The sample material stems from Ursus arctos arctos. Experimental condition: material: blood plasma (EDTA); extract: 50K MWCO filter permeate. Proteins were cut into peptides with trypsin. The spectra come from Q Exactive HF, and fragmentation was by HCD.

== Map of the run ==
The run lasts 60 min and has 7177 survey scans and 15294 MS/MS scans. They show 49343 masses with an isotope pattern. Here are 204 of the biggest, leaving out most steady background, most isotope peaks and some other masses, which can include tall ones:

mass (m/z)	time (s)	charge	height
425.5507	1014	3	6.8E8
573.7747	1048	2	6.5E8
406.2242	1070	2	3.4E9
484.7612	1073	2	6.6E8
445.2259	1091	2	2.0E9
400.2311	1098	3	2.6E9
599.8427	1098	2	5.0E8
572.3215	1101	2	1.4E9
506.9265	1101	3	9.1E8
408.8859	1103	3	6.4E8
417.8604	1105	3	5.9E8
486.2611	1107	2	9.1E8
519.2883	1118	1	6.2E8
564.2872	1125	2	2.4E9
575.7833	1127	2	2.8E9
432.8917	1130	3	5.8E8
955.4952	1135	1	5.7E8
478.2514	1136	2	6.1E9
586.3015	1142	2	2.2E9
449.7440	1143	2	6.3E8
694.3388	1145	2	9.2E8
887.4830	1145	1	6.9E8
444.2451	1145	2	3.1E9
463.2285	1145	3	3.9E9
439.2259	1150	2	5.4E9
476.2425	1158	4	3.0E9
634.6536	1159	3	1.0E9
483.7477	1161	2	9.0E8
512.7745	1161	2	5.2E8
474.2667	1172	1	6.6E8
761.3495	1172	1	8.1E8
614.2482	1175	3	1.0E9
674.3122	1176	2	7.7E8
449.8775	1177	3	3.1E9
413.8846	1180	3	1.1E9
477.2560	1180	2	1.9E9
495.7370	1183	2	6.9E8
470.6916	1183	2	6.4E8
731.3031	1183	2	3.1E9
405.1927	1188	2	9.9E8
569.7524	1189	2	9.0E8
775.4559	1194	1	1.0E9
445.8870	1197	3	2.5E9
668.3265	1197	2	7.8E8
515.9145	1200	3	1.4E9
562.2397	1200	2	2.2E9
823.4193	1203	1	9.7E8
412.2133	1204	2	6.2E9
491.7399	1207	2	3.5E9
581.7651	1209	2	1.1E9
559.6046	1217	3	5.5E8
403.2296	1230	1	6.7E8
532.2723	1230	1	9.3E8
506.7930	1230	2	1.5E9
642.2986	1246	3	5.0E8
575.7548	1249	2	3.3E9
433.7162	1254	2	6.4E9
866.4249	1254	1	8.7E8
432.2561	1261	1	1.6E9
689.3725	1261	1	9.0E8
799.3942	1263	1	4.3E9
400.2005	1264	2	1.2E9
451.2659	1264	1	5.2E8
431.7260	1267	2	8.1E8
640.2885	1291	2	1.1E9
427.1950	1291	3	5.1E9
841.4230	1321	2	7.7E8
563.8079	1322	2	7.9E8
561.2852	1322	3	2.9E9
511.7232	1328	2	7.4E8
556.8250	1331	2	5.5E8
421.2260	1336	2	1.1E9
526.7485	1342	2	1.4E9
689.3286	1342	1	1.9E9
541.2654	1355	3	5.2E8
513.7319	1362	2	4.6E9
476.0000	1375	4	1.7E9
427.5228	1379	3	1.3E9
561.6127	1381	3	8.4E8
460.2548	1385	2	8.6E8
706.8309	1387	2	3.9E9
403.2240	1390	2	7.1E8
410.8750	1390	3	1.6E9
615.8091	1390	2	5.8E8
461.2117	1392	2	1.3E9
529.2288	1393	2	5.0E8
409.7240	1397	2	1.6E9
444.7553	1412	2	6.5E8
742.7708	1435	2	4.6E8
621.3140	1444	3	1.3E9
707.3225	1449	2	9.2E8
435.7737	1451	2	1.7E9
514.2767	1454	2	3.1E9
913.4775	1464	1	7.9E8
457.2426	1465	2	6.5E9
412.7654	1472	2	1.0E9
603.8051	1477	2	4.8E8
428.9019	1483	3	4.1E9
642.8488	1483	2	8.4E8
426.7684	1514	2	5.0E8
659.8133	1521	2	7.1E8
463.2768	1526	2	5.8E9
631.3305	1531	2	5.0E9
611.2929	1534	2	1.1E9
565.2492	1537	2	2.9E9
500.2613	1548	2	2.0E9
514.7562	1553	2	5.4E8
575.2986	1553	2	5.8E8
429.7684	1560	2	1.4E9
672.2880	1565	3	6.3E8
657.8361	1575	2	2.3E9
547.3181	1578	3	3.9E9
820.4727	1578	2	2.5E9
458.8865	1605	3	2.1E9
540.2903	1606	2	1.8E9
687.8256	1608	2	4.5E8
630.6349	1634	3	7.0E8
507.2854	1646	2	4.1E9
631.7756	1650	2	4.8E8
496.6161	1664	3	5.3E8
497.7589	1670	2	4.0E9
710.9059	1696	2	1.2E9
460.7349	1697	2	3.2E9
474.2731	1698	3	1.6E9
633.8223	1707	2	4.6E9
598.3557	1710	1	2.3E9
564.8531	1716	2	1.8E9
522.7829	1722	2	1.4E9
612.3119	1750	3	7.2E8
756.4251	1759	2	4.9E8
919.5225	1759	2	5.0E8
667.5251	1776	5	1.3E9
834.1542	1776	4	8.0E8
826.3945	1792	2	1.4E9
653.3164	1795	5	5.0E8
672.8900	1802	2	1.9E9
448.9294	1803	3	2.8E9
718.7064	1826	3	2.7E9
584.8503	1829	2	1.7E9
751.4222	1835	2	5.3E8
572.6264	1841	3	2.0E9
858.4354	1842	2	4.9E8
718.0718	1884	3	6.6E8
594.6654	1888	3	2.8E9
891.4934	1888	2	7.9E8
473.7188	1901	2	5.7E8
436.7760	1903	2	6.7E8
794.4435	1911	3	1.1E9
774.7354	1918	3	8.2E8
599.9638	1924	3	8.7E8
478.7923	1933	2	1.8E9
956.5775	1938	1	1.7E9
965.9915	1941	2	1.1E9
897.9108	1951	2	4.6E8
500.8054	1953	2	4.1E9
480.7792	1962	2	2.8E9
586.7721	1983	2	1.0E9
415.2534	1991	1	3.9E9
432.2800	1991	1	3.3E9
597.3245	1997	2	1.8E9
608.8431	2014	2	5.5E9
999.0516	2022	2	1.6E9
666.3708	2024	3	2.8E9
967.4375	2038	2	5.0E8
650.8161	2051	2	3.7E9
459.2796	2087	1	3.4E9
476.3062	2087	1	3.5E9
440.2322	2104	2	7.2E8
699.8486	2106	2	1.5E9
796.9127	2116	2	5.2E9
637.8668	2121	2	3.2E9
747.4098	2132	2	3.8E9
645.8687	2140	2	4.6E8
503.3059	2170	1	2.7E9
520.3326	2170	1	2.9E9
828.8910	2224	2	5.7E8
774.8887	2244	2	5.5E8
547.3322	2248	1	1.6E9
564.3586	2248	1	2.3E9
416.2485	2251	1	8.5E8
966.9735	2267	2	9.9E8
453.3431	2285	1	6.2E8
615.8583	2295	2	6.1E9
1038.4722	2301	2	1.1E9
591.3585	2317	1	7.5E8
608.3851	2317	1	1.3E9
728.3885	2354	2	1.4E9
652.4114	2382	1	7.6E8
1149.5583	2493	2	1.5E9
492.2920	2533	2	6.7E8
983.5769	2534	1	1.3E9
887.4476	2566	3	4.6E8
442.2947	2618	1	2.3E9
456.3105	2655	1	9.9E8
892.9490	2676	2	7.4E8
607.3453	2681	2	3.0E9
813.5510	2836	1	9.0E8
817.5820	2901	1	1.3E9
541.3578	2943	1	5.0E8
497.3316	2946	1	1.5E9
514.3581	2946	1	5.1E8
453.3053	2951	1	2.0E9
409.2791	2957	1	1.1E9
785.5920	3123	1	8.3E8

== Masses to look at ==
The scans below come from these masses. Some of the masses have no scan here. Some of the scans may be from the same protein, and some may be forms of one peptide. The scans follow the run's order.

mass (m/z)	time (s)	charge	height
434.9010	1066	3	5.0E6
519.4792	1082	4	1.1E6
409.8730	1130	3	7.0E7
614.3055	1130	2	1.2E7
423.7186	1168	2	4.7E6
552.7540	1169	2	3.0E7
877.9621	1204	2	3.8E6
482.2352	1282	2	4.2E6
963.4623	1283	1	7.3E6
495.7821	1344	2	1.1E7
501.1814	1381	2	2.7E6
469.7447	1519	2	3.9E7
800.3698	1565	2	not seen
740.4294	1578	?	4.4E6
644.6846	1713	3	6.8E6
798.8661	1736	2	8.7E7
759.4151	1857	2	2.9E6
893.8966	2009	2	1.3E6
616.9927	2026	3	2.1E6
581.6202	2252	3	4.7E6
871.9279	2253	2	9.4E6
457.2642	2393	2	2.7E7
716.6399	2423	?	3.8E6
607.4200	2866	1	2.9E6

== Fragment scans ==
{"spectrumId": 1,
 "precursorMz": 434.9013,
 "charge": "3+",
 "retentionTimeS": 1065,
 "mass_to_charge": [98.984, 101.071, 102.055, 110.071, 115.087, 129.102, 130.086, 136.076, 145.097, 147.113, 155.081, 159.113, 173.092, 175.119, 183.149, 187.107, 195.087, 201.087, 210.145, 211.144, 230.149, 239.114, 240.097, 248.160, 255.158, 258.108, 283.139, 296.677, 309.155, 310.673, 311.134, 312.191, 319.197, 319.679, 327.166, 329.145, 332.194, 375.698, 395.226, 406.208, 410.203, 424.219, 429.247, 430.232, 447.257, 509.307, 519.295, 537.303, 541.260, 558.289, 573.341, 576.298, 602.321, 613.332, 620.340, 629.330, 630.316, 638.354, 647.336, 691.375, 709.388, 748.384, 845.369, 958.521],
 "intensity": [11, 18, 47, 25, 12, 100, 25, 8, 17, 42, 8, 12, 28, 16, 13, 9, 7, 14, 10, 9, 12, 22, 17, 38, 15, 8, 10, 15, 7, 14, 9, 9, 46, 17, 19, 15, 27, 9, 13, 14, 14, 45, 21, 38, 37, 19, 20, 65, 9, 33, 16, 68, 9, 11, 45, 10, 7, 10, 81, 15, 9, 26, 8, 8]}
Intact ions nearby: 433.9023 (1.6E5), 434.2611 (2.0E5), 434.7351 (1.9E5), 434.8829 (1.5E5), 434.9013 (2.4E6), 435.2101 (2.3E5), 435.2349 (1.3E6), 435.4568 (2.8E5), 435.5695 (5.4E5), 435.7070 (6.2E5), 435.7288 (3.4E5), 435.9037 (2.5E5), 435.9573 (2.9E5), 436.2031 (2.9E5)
Marked peaks: y1+ (147.113), y2+ (248.160), y3+ (319.197), y4+ (447.257), y5+ (576.298), y6+ (647.336), y7+ (748.384), y9+ (958.521), b3++ (173.092), y1-H2O+ (129.102), y1-NH3+ (130.086), y2-H2O+ (230.149), y4-H2O+ (429.247), y4-NH3+ (430.232), y5-H2O+ (558.289), y6-H2O+ (629.330), b3-H2O+ (327.166), b4-H2O+ (424.219), b5-H2O+ (537.303), b6-H2O+ (638.354), b6-H2O++ (319.679), b7-H2O+ (709.388), a1+ (102.055), internal PL-CO (183.149), internal AE (201.087), internal PL (211.144), internal EQ-H2O (240.097), internal EQ (258.108), internal AEQ-H2O (311.134), internal PLT (312.191), internal AEQ (329.145), Imm-Q (101.071)
Putative peptide: ESKPLTAEQATK (firm)
Protein: Fibronectin (FN1, A0A452SY29, Ursus maritimus)

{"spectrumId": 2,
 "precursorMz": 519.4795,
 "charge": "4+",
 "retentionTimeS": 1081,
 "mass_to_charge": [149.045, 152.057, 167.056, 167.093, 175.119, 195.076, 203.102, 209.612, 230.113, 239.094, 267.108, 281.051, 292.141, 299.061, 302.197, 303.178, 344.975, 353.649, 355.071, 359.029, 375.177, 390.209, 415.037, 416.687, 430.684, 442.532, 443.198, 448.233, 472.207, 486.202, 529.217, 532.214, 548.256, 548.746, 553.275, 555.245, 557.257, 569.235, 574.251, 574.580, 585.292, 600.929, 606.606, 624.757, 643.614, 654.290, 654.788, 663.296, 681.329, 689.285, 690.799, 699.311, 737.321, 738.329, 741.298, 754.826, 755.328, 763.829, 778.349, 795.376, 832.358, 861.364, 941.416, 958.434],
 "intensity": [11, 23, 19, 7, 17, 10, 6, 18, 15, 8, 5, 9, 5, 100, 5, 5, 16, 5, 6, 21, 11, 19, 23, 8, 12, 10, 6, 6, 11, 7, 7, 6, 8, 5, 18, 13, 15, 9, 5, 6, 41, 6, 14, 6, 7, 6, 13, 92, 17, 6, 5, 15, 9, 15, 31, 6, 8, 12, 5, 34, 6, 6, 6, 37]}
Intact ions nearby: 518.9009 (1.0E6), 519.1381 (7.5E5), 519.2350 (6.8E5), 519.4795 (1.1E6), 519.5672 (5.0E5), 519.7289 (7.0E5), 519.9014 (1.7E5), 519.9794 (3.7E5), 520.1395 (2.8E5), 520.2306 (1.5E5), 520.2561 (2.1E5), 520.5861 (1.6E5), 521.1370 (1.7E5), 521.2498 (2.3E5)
Marked peaks: y1+ (175.119), y2+ (303.178), y3+ (390.209), y4+ (553.275), y5+ (681.329), y6+ (795.376), y7+ (958.434), y8++ (548.256), y12++ (699.311), y13++ (763.829), y14++ (832.358), y14+++ (555.245), y15+++ (574.251), y16+++ (606.606), y6-NH3+ (778.349), y7-NH3+ (941.416), y12-NH3++ (690.799), y13-H2O++ (754.826), y13-NH3++ (755.328), b14-NH3++ (689.285), a3+ (230.113), internal PGH (292.141), internal YNQY (569.235)
Putative peptide: GAEPGHEGSTGHYNQYSQR (firm)
Protein: Fibronectin (FN1, A0A452SY29, Ursus maritimus)

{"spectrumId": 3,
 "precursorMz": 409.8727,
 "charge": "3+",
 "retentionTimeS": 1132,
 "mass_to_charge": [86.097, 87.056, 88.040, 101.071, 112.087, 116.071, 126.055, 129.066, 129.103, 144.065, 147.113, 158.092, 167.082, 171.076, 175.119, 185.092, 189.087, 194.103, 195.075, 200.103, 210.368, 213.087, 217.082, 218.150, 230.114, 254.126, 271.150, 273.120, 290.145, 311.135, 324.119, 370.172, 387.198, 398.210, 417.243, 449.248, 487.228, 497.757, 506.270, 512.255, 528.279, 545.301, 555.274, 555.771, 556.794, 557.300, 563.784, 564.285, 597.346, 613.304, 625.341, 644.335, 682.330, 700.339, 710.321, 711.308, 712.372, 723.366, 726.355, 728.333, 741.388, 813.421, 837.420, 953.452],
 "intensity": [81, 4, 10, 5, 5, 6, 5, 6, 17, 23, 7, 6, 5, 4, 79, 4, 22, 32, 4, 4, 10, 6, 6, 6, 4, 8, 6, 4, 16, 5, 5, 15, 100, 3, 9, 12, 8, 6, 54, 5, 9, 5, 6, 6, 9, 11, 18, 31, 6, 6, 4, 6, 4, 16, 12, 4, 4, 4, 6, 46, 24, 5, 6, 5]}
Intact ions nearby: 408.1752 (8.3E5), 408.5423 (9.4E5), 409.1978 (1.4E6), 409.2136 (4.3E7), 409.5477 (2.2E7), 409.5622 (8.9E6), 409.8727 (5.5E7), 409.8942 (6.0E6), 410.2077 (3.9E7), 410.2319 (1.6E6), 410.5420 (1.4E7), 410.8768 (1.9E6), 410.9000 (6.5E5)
Marked peaks: y1+ (175.119), y2+ (290.145), y3+ (387.198), y3++ (194.103), y5+ (557.300), y6+ (644.335), y7+ (741.388), y8++ (449.248), y9++ (506.270), y10++ (563.784), b2+ (217.082), b4+ (487.228), b7+ (728.333), y1-NH3+ (158.092), y2-NH3+ (273.120), y3-NH3+ (370.172), y9-NH3++ (497.757), y10-NH3++ (555.274), b7-H2O+ (710.321), b7-NH3+ (711.308), a2+ (189.087), a7+ (700.339), internal PS-H2O (167.082), internal PS (185.092), internal PD (213.087), internal NR (271.150), Imm-L/I (86.097), Imm-N (87.056), Imm-D (88.040), Imm-R-NH3 (112.087), y10-NH3++ isotope (555.771)
Putative peptide: TDNRPSGIPDR (firm)
Protein: Ig-like domain-containing protein (A0A452RK16, Ursus americanus)

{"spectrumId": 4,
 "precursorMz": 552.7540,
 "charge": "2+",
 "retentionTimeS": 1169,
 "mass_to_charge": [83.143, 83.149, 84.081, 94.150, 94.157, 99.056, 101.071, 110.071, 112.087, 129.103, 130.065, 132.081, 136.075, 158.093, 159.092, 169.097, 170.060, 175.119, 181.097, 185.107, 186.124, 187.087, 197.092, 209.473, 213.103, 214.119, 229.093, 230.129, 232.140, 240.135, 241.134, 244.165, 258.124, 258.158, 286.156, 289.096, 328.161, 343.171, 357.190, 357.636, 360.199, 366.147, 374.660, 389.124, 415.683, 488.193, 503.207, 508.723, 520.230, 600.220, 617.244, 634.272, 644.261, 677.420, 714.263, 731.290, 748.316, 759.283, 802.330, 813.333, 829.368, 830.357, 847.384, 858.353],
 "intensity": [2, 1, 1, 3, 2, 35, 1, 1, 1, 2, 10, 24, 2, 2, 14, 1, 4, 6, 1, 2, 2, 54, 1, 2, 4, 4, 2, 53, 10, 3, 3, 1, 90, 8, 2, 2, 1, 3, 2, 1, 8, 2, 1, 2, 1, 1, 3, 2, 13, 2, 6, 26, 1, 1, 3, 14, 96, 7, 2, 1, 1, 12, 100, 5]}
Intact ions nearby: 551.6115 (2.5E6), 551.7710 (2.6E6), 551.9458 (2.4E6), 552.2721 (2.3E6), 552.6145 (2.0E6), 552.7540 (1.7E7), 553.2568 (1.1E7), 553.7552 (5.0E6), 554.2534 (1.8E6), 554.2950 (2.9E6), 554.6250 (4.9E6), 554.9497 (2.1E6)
Marked peaks: y1+ (175.119), y2+ (232.140), y3+ (360.199), y4+ (520.230), y5+ (634.272), y6+ (748.316), y6++ (374.660), y7+ (847.384), b2+ (258.124), b3+ (357.190), y1-NH3+ (158.093), y3-NH3+ (343.171), y4-NH3+ (503.207), y5-NH3+ (617.244), y6-NH3+ (731.290), y6-NH3++ (366.147), y7-NH3+ (830.357), y7-NH3++ (415.683), y8-NH3++ (508.723), a2+ (230.129), internal VN-CO (186.124), internal VN (214.119), internal NN (229.093), internal WV-CO (258.158), internal WV (286.156), internal C(cam)Q (289.096), internal VNN (328.161), internal NNC(cam) (389.124), internal VNNC(cam) (488.193), Imm-Q (101.071), Imm-R-NH3 (112.087), Imm-W (159.092)
Putative peptide: AWVNNC(cam)QGR (firm)
Protein: Glycosyl hydrolases family 22 (GH22) domain-containing protein (LOC123794798, A0A452SSC5, Ursus americanus)

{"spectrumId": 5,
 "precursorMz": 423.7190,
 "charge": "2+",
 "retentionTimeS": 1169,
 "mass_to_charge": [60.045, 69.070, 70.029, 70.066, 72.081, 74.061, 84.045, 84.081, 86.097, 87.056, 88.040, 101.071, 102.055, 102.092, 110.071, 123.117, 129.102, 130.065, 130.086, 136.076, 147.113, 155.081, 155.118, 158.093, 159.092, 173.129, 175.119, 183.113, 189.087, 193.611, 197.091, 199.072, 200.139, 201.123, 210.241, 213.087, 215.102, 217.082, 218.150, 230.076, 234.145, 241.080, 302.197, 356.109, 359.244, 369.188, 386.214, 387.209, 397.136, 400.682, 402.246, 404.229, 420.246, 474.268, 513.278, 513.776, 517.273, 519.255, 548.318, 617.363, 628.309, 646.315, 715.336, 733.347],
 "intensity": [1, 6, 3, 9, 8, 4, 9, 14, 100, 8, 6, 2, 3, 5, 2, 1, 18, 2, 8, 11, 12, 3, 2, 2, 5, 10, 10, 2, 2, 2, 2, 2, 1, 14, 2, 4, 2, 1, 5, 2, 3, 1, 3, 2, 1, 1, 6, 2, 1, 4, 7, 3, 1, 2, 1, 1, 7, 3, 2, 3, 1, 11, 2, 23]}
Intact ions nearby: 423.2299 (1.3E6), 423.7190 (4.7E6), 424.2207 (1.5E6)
Marked peaks: y1+ (175.119), y3+ (402.246), y4+ (517.273), y5+ (646.315), y6+ (733.347), b2+ (201.123), y1-NH3+ (158.093), y5-H2O+ (628.309), y6-H2O+ (715.336), b2-H2O+ (183.113), a2+ (173.129), internal SE-CO (189.087), internal SE-H2O (199.072), internal SE (217.082), internal DN (230.076), Imm-S (60.045), Imm-E-H2O (84.045), Imm-L/I (86.097), Imm-N (87.056), Imm-D (88.040), Imm-E (102.055)
Putative peptide: ISEDNLR (firm)
Protein: Angiotensinogen (AGT, A0A384BZZ9, Ursus maritimus)

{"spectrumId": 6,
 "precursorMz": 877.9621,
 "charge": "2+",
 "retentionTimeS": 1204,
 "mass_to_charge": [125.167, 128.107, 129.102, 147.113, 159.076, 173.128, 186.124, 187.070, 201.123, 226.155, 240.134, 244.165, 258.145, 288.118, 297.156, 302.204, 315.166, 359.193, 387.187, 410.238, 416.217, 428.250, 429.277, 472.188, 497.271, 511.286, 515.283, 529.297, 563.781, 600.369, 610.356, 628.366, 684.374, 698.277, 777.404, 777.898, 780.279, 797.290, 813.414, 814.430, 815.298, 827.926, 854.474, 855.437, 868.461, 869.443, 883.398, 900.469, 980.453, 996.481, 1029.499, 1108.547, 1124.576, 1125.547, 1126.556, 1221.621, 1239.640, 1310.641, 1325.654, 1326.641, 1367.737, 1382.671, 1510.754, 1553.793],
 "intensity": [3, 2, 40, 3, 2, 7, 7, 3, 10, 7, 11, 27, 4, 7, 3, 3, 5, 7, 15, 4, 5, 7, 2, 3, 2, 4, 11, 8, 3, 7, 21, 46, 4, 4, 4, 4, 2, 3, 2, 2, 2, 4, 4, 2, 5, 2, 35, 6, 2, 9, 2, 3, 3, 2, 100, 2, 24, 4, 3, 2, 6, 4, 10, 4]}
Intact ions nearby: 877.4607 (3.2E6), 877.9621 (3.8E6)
Marked peaks: none made
Putative peptide: unassigned

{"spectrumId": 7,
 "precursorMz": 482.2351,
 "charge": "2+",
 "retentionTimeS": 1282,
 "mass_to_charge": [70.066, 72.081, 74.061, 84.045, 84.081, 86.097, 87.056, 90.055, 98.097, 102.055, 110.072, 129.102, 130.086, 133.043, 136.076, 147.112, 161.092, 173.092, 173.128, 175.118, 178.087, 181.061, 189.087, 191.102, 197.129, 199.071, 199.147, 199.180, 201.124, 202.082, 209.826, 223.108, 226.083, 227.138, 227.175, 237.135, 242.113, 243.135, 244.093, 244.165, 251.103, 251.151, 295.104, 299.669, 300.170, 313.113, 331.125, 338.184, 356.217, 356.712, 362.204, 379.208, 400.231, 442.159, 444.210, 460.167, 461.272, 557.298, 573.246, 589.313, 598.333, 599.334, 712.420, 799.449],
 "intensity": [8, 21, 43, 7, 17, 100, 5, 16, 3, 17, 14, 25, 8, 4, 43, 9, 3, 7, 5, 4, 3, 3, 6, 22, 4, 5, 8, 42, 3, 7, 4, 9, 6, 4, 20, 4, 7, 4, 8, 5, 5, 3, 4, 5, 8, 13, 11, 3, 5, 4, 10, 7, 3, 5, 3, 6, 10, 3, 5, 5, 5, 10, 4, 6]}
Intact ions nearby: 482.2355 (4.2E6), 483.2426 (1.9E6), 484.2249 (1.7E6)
Marked peaks: y1+ (90.055), y2+ (191.102), b2+ (227.175), b3+ (356.217), b5+ (557.298), y2-H2O+ (173.092), a2+ (199.180), internal ESN-H2O (313.113), internal ESN (331.125), internal LESN (444.210), internal ESNE (460.167), Imm-T (74.061), Imm-E-H2O (84.045), Imm-L/I (86.097), Imm-N (87.056), Imm-E (102.055)
Putative peptide: ILESNESTA (good)
Protein: C-X-C motif chemokine (PPBP, A0A452RSC7, Ursus americanus)

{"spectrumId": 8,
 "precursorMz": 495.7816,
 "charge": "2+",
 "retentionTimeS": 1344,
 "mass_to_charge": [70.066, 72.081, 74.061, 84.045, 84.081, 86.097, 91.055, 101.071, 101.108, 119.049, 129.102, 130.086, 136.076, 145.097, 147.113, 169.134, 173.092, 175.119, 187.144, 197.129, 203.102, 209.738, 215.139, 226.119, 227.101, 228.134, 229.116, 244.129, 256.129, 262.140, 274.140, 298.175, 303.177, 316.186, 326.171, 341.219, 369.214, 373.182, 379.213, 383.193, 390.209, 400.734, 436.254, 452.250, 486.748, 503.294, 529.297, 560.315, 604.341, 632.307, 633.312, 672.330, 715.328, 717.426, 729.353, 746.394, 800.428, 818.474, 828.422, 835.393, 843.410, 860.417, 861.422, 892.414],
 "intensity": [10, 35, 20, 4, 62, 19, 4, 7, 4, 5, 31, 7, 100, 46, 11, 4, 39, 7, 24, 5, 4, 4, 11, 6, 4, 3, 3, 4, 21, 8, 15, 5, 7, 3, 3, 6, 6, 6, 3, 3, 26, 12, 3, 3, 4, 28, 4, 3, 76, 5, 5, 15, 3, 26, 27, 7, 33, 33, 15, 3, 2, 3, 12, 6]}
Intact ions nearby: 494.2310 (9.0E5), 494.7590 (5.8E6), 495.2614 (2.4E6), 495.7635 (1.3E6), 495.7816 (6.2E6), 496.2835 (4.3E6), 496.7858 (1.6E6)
Marked peaks: y1+ (175.119), y3+ (303.177), y4+ (390.209), y5+ (503.294), y6+ (604.341), y7+ (717.426), y8+ (818.474), b2+ (173.092), b3+ (274.140), y4-NH3+ (373.182), y8-H2O++ (400.734), y9-H2O++ (436.254), b3-H2O+ (256.129), b4-H2O+ (369.214), a1+ (74.061), a2+ (145.097), internal TL-CO (187.144), internal TL-H2O (197.129), internal TL (215.139), internal TLT-H2O (298.175), internal TLT (316.186), Imm-L/I (86.097)
Putative peptide: TATLTISGAR (firm)
Protein: Ig-like domain-containing protein (A0A452RK16, Ursus americanus)

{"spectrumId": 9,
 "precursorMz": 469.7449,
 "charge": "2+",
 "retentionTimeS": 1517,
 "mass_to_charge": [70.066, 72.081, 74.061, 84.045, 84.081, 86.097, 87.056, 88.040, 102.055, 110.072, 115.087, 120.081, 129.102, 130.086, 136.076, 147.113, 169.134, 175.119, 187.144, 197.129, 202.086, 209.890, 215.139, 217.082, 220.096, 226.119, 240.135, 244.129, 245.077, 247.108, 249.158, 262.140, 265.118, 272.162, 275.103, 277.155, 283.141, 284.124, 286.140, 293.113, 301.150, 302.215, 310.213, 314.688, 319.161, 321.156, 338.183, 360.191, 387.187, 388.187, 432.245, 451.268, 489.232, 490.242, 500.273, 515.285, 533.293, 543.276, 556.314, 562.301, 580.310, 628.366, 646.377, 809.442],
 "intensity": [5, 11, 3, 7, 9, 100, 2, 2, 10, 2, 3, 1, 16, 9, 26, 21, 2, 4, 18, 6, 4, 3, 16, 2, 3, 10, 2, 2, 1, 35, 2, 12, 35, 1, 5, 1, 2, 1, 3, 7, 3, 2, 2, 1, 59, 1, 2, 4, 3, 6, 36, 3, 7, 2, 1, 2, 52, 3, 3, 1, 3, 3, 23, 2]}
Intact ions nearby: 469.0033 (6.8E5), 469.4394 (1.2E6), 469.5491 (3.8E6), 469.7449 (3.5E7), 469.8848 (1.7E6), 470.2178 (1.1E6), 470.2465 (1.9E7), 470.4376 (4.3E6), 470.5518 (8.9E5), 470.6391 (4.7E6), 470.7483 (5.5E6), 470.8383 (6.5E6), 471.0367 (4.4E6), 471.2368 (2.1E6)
Marked peaks: y1+ (147.113), y2+ (262.140), y3+ (319.161), y4+ (432.245), y5+ (533.293), y6+ (646.377), y7+ (809.442), b2+ (293.113), y1-H2O+ (129.102), y1-NH3+ (130.086), y2-H2O+ (244.129), y3-H2O+ (301.150), y5-H2O+ (515.285), y6-H2O+ (628.366), y6-H2O++ (314.688), b2-H2O+ (275.103), b3-H2O+ (388.187), b4-H2O+ (489.232), a1+ (102.055), a2+ (265.118), internal LT-CO (187.144), internal LT-H2O (197.129), internal LT (215.139), internal YL-CO (249.158), internal TIG (272.162), internal YL (277.155), internal IGD (286.140), internal TIGD (387.187), Imm-T (74.061), Imm-E-H2O (84.045), Imm-K-NH3 (84.081), Imm-L/I (86.097), Imm-D (88.040), Imm-Y (136.076)
Putative peptide: EYLTIGDK (firm)
Protein: Alpha-1-acid glycoprotein (LOC103680130, A0A384DLK6, Ursus maritimus)

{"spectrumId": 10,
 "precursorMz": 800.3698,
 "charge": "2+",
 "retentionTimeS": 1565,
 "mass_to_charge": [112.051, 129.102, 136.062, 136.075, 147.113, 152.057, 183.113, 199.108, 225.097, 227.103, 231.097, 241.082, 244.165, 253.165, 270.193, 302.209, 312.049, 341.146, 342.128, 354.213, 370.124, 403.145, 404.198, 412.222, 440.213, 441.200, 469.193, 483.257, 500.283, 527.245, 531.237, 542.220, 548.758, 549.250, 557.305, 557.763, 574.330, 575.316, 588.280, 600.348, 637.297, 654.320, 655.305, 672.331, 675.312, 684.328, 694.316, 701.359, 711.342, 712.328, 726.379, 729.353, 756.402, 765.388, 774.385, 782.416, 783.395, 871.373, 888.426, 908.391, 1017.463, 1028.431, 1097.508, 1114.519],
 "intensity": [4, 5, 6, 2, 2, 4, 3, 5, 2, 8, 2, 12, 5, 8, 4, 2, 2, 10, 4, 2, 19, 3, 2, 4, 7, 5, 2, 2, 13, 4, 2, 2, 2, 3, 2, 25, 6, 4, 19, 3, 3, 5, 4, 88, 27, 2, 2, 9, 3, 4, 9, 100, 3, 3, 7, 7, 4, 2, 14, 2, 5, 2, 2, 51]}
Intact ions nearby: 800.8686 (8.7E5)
Marked peaks: y1+ (147.113), y2+ (244.165), y3+ (404.198), y5+ (588.280), y6+ (675.312), y7+ (774.385), y8+ (888.426), y9+ (1017.463), y10+ (1114.519), y10++ (557.763), y1-H2O+ (129.102), y10-H2O++ (548.758), y10-NH3++ (549.250), b2-NH3+ (241.082), b3-NH3+ (370.124), b4-NH3+ (469.193), b8-NH3+ (908.391), internal PEN (341.146), internal VPEN (440.213), internal PENVS (527.245)
Putative peptide: QEEVPENVSPSC(cam)PK (firm)
Protein: Apolipoprotein B-100 (APOB, A0A8M1F8I6, Ursus maritimus)

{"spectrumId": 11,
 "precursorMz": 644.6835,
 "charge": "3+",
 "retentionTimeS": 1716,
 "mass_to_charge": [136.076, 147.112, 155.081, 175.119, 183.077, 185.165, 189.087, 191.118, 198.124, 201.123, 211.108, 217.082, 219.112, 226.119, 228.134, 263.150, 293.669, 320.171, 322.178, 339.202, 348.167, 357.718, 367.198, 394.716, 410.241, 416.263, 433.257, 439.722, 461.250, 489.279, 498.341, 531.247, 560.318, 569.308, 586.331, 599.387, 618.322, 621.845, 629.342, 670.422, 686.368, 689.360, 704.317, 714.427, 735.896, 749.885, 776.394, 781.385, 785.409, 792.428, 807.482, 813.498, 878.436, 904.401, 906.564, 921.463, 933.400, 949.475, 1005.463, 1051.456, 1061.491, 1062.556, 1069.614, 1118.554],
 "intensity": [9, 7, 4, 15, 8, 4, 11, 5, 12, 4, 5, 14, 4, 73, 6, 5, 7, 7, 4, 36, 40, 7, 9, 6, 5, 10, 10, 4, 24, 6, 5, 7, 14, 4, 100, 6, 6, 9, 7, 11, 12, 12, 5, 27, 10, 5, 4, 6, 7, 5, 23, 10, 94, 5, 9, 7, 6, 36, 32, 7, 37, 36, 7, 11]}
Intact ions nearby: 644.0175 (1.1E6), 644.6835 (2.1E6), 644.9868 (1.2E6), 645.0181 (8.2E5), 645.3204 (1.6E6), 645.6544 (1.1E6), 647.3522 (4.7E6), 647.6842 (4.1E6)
Marked peaks: y1+ (147.112), y8+ (1005.463), y9+ (1118.554), b6+ (714.427), b6++ (357.718), b7+ (813.498)
Putative peptide: LMRVTLVIDVNQC(cam)LEK selected as M+1 (speculative)
Protein: IQ motif containing GTPase activating protein 2 (IQGAP2, A0A452TLE1, Ursus maritimus), if the peptide is right

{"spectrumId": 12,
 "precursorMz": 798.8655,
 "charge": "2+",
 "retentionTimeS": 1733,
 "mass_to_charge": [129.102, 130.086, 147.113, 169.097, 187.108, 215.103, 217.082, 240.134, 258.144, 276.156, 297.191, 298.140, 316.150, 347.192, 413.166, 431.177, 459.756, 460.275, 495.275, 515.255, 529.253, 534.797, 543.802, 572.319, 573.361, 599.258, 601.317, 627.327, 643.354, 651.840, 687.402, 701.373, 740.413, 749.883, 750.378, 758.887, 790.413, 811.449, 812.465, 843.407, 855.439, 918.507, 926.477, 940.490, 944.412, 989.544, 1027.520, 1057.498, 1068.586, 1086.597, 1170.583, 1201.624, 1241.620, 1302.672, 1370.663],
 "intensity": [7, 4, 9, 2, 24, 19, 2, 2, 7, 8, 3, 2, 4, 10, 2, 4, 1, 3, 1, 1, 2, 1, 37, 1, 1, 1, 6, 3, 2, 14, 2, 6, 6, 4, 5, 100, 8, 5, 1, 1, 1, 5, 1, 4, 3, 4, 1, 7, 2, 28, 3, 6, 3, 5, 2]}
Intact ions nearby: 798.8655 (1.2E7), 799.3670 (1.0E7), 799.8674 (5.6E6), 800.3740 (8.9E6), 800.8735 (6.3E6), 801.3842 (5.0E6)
Marked peaks: none made
Putative peptide: not identified

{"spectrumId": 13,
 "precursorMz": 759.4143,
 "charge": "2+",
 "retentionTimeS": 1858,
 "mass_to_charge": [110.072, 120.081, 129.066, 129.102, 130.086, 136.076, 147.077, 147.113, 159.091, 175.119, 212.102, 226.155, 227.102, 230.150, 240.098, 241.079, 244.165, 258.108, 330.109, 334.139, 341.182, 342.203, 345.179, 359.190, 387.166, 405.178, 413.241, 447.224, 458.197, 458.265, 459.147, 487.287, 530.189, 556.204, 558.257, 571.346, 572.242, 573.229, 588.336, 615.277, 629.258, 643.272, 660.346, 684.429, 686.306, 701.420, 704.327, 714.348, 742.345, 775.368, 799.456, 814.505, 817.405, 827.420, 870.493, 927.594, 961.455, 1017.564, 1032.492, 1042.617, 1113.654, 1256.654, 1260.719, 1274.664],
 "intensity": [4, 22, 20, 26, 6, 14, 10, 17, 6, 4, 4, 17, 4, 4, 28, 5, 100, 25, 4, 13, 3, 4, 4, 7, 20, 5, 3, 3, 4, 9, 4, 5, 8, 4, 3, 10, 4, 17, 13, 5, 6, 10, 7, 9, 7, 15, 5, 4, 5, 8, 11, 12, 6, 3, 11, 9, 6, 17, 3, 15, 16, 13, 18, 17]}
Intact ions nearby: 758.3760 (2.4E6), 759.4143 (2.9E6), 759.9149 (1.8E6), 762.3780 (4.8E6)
Marked peaks: y1+ (147.113), y2+ (244.165), y3+ (359.190), y4+ (487.287), y5+ (588.336), y6+ (701.420), y7+ (814.505), y8+ (927.594), y9+ (1042.617), y10+ (1113.654), y11+ (1260.719), b2+ (258.108), b3+ (405.178), b6+ (704.327), b7+ (817.405), b11+ (1274.664), y1-H2O+ (129.102), y1-NH3+ (130.086), y2-H2O+ (226.155), y3-H2O+ (341.182), b2-H2O+ (240.098), b2-NH3+ (241.079), b3-H2O+ (387.166), b5-H2O+ (573.229), b11-H2O+ (1256.654), internal TK (230.150), internal FAD (334.139), internal DLL (342.203), internal TKD (345.179), internal ADLL (413.241), internal FADL (447.224), Imm-F (120.081)
Putative peptide: EQFADLLLTKDPK (firm)
Protein: Alpha-1-acid glycoprotein (LOC103680130, A0A384DLK6, Ursus maritimus)

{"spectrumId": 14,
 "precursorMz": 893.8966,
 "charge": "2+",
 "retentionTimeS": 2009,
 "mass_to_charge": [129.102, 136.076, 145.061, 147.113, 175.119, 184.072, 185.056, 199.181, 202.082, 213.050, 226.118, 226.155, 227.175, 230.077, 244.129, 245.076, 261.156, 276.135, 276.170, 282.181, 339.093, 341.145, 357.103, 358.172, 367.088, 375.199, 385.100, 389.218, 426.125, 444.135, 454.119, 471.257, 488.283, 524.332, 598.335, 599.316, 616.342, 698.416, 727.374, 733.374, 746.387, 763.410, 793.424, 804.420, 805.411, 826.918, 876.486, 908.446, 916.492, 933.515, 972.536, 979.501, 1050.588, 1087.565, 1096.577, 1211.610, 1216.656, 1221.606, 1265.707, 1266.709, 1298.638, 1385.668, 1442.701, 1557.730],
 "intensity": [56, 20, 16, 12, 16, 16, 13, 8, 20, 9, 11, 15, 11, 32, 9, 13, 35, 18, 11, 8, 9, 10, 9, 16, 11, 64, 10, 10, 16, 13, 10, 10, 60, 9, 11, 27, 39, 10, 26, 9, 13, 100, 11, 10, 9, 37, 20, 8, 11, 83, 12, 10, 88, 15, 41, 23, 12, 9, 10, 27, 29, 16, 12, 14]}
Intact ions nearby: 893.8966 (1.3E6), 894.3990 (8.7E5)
Marked peaks: y1+ (147.113), y2+ (261.156), y3+ (375.199), y4+ (488.283), y5+ (616.342), y6+ (763.410), y7+ (876.486), y8+ (933.515), y9+ (1096.577), y10+ (1211.610), y11+ (1298.638), y12+ (1385.668), y13+ (1442.701), y14+ (1557.730), b2+ (230.077), y1-H2O+ (129.102), y2-NH3+ (244.129), y3-NH3+ (358.172), y4-NH3+ (471.257), y5-NH3+ (599.316), y6-NH3+ (746.387), y8-NH3+ (916.492), b2-NH3+ (213.050), b4-NH3+ (385.100), a2+ (202.082), internal GS (145.061), internal FQ (276.135), internal IFQ (389.218), Imm-Y (136.076)
Putative peptide: NDN(deam)GSSDYGIFQLNNK (firm)
Protein: Glycosyl hydrolases family 22 (GH22) domain-containing protein (LOC123794798, A0A452SSC5, Ursus americanus)

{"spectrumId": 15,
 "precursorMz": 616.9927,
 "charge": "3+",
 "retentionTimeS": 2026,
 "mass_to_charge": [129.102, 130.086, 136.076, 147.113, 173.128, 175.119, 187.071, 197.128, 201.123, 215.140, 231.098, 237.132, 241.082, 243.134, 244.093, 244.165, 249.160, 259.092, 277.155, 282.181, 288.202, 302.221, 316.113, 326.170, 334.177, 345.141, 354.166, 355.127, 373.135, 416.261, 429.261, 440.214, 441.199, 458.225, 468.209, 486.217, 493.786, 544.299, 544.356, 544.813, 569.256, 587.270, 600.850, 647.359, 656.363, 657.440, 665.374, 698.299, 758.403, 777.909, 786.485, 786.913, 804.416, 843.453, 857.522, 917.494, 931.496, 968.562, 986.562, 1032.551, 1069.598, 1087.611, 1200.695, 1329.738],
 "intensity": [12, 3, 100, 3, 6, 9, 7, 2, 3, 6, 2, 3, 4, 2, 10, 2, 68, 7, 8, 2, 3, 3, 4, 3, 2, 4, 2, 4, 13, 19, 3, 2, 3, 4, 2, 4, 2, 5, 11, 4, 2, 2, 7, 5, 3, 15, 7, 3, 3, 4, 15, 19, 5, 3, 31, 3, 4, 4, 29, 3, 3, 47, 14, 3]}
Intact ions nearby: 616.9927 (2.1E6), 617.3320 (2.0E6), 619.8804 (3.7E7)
Marked peaks: y1+ (147.113), y9+ (1087.611), y10+ (1200.695), y10++ (600.850), b2+ (243.134), y1-H2O+ (129.102), y1-NH3+ (130.086), y9-H2O+ (1069.598), b3-H2O+ (354.166), a2+ (215.140), internal ESLQ (458.225), Imm-Y (136.076)
Putative peptide: (fo)-TLEYNILKNESLQQK (speculative) or T(fo)LEYNILKNESLQQK (speculative)
Same sequence; the site is what is uncertain.
Protein: C-type lectin domain-containing protein (A0A452QL66, Ursus americanus), if the peptide is right

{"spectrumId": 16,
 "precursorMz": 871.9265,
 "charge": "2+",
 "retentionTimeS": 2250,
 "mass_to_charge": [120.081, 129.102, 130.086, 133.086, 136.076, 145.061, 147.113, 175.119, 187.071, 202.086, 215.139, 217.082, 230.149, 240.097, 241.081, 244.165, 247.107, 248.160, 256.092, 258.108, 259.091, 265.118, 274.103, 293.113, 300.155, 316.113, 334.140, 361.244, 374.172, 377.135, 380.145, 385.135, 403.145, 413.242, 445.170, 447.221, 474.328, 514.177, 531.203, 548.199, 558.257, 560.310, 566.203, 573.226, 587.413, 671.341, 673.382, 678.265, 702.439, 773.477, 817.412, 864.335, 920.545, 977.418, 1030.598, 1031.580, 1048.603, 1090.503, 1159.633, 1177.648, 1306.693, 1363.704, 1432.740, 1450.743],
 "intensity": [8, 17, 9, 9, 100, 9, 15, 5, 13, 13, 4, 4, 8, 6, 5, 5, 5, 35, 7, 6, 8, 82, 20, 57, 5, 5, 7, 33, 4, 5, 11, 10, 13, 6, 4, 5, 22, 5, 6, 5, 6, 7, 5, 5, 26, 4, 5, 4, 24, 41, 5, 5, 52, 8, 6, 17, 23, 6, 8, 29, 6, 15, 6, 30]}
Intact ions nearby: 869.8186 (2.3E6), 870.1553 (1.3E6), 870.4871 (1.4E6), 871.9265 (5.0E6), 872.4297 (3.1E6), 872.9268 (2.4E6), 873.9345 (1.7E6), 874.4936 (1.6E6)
Marked peaks: y1+ (147.113), y2+ (248.160), y3+ (361.244), y4+ (474.328), y5+ (587.413), y6+ (702.439), y7+ (773.477), y8+ (920.545), y9+ (1048.603), y10+ (1177.648), y11+ (1306.693), y12+ (1363.704), y13+ (1450.743), b2+ (293.113), b3+ (380.145), y1-H2O+ (129.102), y1-NH3+ (130.086), y2-H2O+ (230.149), y9-H2O+ (1030.598), y9-NH3+ (1031.580), y10-H2O+ (1159.633), y13-H2O+ (1432.740), b5-H2O+ (548.199), a2+ (265.118), internal SG (145.061), internal GE (187.071), internal LT (215.139), internal ES (217.082), internal EQ-H2O (240.097), internal EE-H2O (241.081), internal ESG-H2O (256.092), internal EQ (258.108), internal EE (259.091), internal ESG (274.103), internal ADL (300.155), internal GEE (316.113), internal FAD (334.140), internal ESGE (403.145), internal ADLL (413.242), internal FADL (447.221), Imm-F (120.081), Imm-Y (136.076)
Putative peptide: YESGEEQFADLLLTK (firm)
Protein: a variant or close relative of Alpha-1-acid glycoprotein (LOC103680130, A0A384DLK6, Ursus maritimus)

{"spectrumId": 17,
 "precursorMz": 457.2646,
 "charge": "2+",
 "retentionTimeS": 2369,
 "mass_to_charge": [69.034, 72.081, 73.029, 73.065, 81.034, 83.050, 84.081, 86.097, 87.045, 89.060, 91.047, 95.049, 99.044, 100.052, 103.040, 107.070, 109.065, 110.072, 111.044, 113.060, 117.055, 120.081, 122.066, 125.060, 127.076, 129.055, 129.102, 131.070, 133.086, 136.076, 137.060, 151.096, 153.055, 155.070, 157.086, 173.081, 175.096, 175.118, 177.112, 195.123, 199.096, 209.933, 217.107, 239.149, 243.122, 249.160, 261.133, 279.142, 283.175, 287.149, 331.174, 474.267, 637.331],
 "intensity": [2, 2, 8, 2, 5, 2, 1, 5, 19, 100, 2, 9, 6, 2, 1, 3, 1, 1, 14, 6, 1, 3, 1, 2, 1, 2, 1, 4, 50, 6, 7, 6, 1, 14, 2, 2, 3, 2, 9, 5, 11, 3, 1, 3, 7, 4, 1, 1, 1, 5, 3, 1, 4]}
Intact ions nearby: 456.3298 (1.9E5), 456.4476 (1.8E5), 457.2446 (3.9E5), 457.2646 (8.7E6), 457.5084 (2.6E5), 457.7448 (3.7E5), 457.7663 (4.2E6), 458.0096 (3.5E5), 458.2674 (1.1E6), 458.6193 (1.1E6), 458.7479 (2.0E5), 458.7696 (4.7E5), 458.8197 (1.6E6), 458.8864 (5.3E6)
Marked peaks: none made
Putative peptide: no confident match

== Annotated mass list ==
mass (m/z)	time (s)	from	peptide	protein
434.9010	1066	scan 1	ESKPLTAEQATK	FN1
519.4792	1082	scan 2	GAEPGHEGSTGHYNQYSQR	FN1
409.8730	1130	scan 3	TDNRPSGIPDR	Ig-like domain-containing protein (A0A452RK16)
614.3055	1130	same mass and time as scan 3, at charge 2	TDNRPSGIPDR	Ig-like domain-containing protein (A0A452RK16)
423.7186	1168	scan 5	ISEDNLR	AGT
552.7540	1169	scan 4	AWVNNC(cam)QGR	Glycosyl hydrolases family 22 (GH22) domain-containing protein (A0A452SSC5)
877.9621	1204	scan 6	unassigned	-
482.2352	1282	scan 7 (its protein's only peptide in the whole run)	ILESNESTA	PPBP (rests on one peptide)
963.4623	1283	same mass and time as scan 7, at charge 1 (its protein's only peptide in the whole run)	ILESNESTA	PPBP (rests on one peptide)
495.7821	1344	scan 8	TATLTISGAR	Ig-like domain-containing protein (A0A452RK16)
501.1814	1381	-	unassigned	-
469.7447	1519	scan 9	EYLTIGDK	Alpha-1-acid glycoprotein (A0A384DLK6)
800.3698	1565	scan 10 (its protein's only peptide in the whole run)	QEEVPENVSPSC(cam)PK	APOB (rests on one peptide)
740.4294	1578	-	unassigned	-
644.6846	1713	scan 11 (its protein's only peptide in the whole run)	LMRVTLVIDVNQC(cam)LEK selected as M+1 (only a guess)	IQGAP2, if the peptide is right (rests on one peptide)
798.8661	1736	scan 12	unassigned	-
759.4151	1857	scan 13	EQFADLLLTKDPK	Alpha-1-acid glycoprotein (A0A384DLK6)
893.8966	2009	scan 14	NDN(deam)GSSDYGIFQLNNK	Glycosyl hydrolases family 22 (GH22) domain-containing protein (A0A452SSC5)
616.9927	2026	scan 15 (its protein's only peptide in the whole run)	(fo)-TLEYNILKNESLQQK (only a guess)	C-type lectin domain-containing protein (A0A452QL66), if the peptide is right (rests on one peptide)
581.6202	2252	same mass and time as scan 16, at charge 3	YESGEEQFADLLLTK	a variant or close relative of Alpha-1-acid glycoprotein (A0A384DLK6)
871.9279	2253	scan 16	YESGEEQFADLLLTK	a variant or close relative of Alpha-1-acid glycoprotein (A0A384DLK6)
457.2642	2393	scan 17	unassigned	-
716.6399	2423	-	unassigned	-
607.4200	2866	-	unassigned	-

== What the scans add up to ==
- Scans 1 and 2: 2 peptides of Fibronectin (FN1, A0A452SY29, Ursus maritimus). These scans cover residues 985-996 and 2428-2446 of its 2476 residues.
- Scans 3 and 8: 2 peptides of Ig-like domain-containing protein (A0A452RK16, Ursus americanus). These scans cover residues 107-117 and 126-135 of its 239 residues.
- Scans 4 and 14: 2 peptides of Glycosyl hydrolases family 22 (GH22) domain-containing protein (LOC123794798, A0A452SSC5, Ursus americanus). These scans cover residues 66-81 and 129-137 of its 148 residues.
- Scans 9, 13 and 16: 3 peptides of Alpha-1-acid glycoprotein (LOC103680130, A0A384DLK6, Ursus maritimus) or of its close relatives.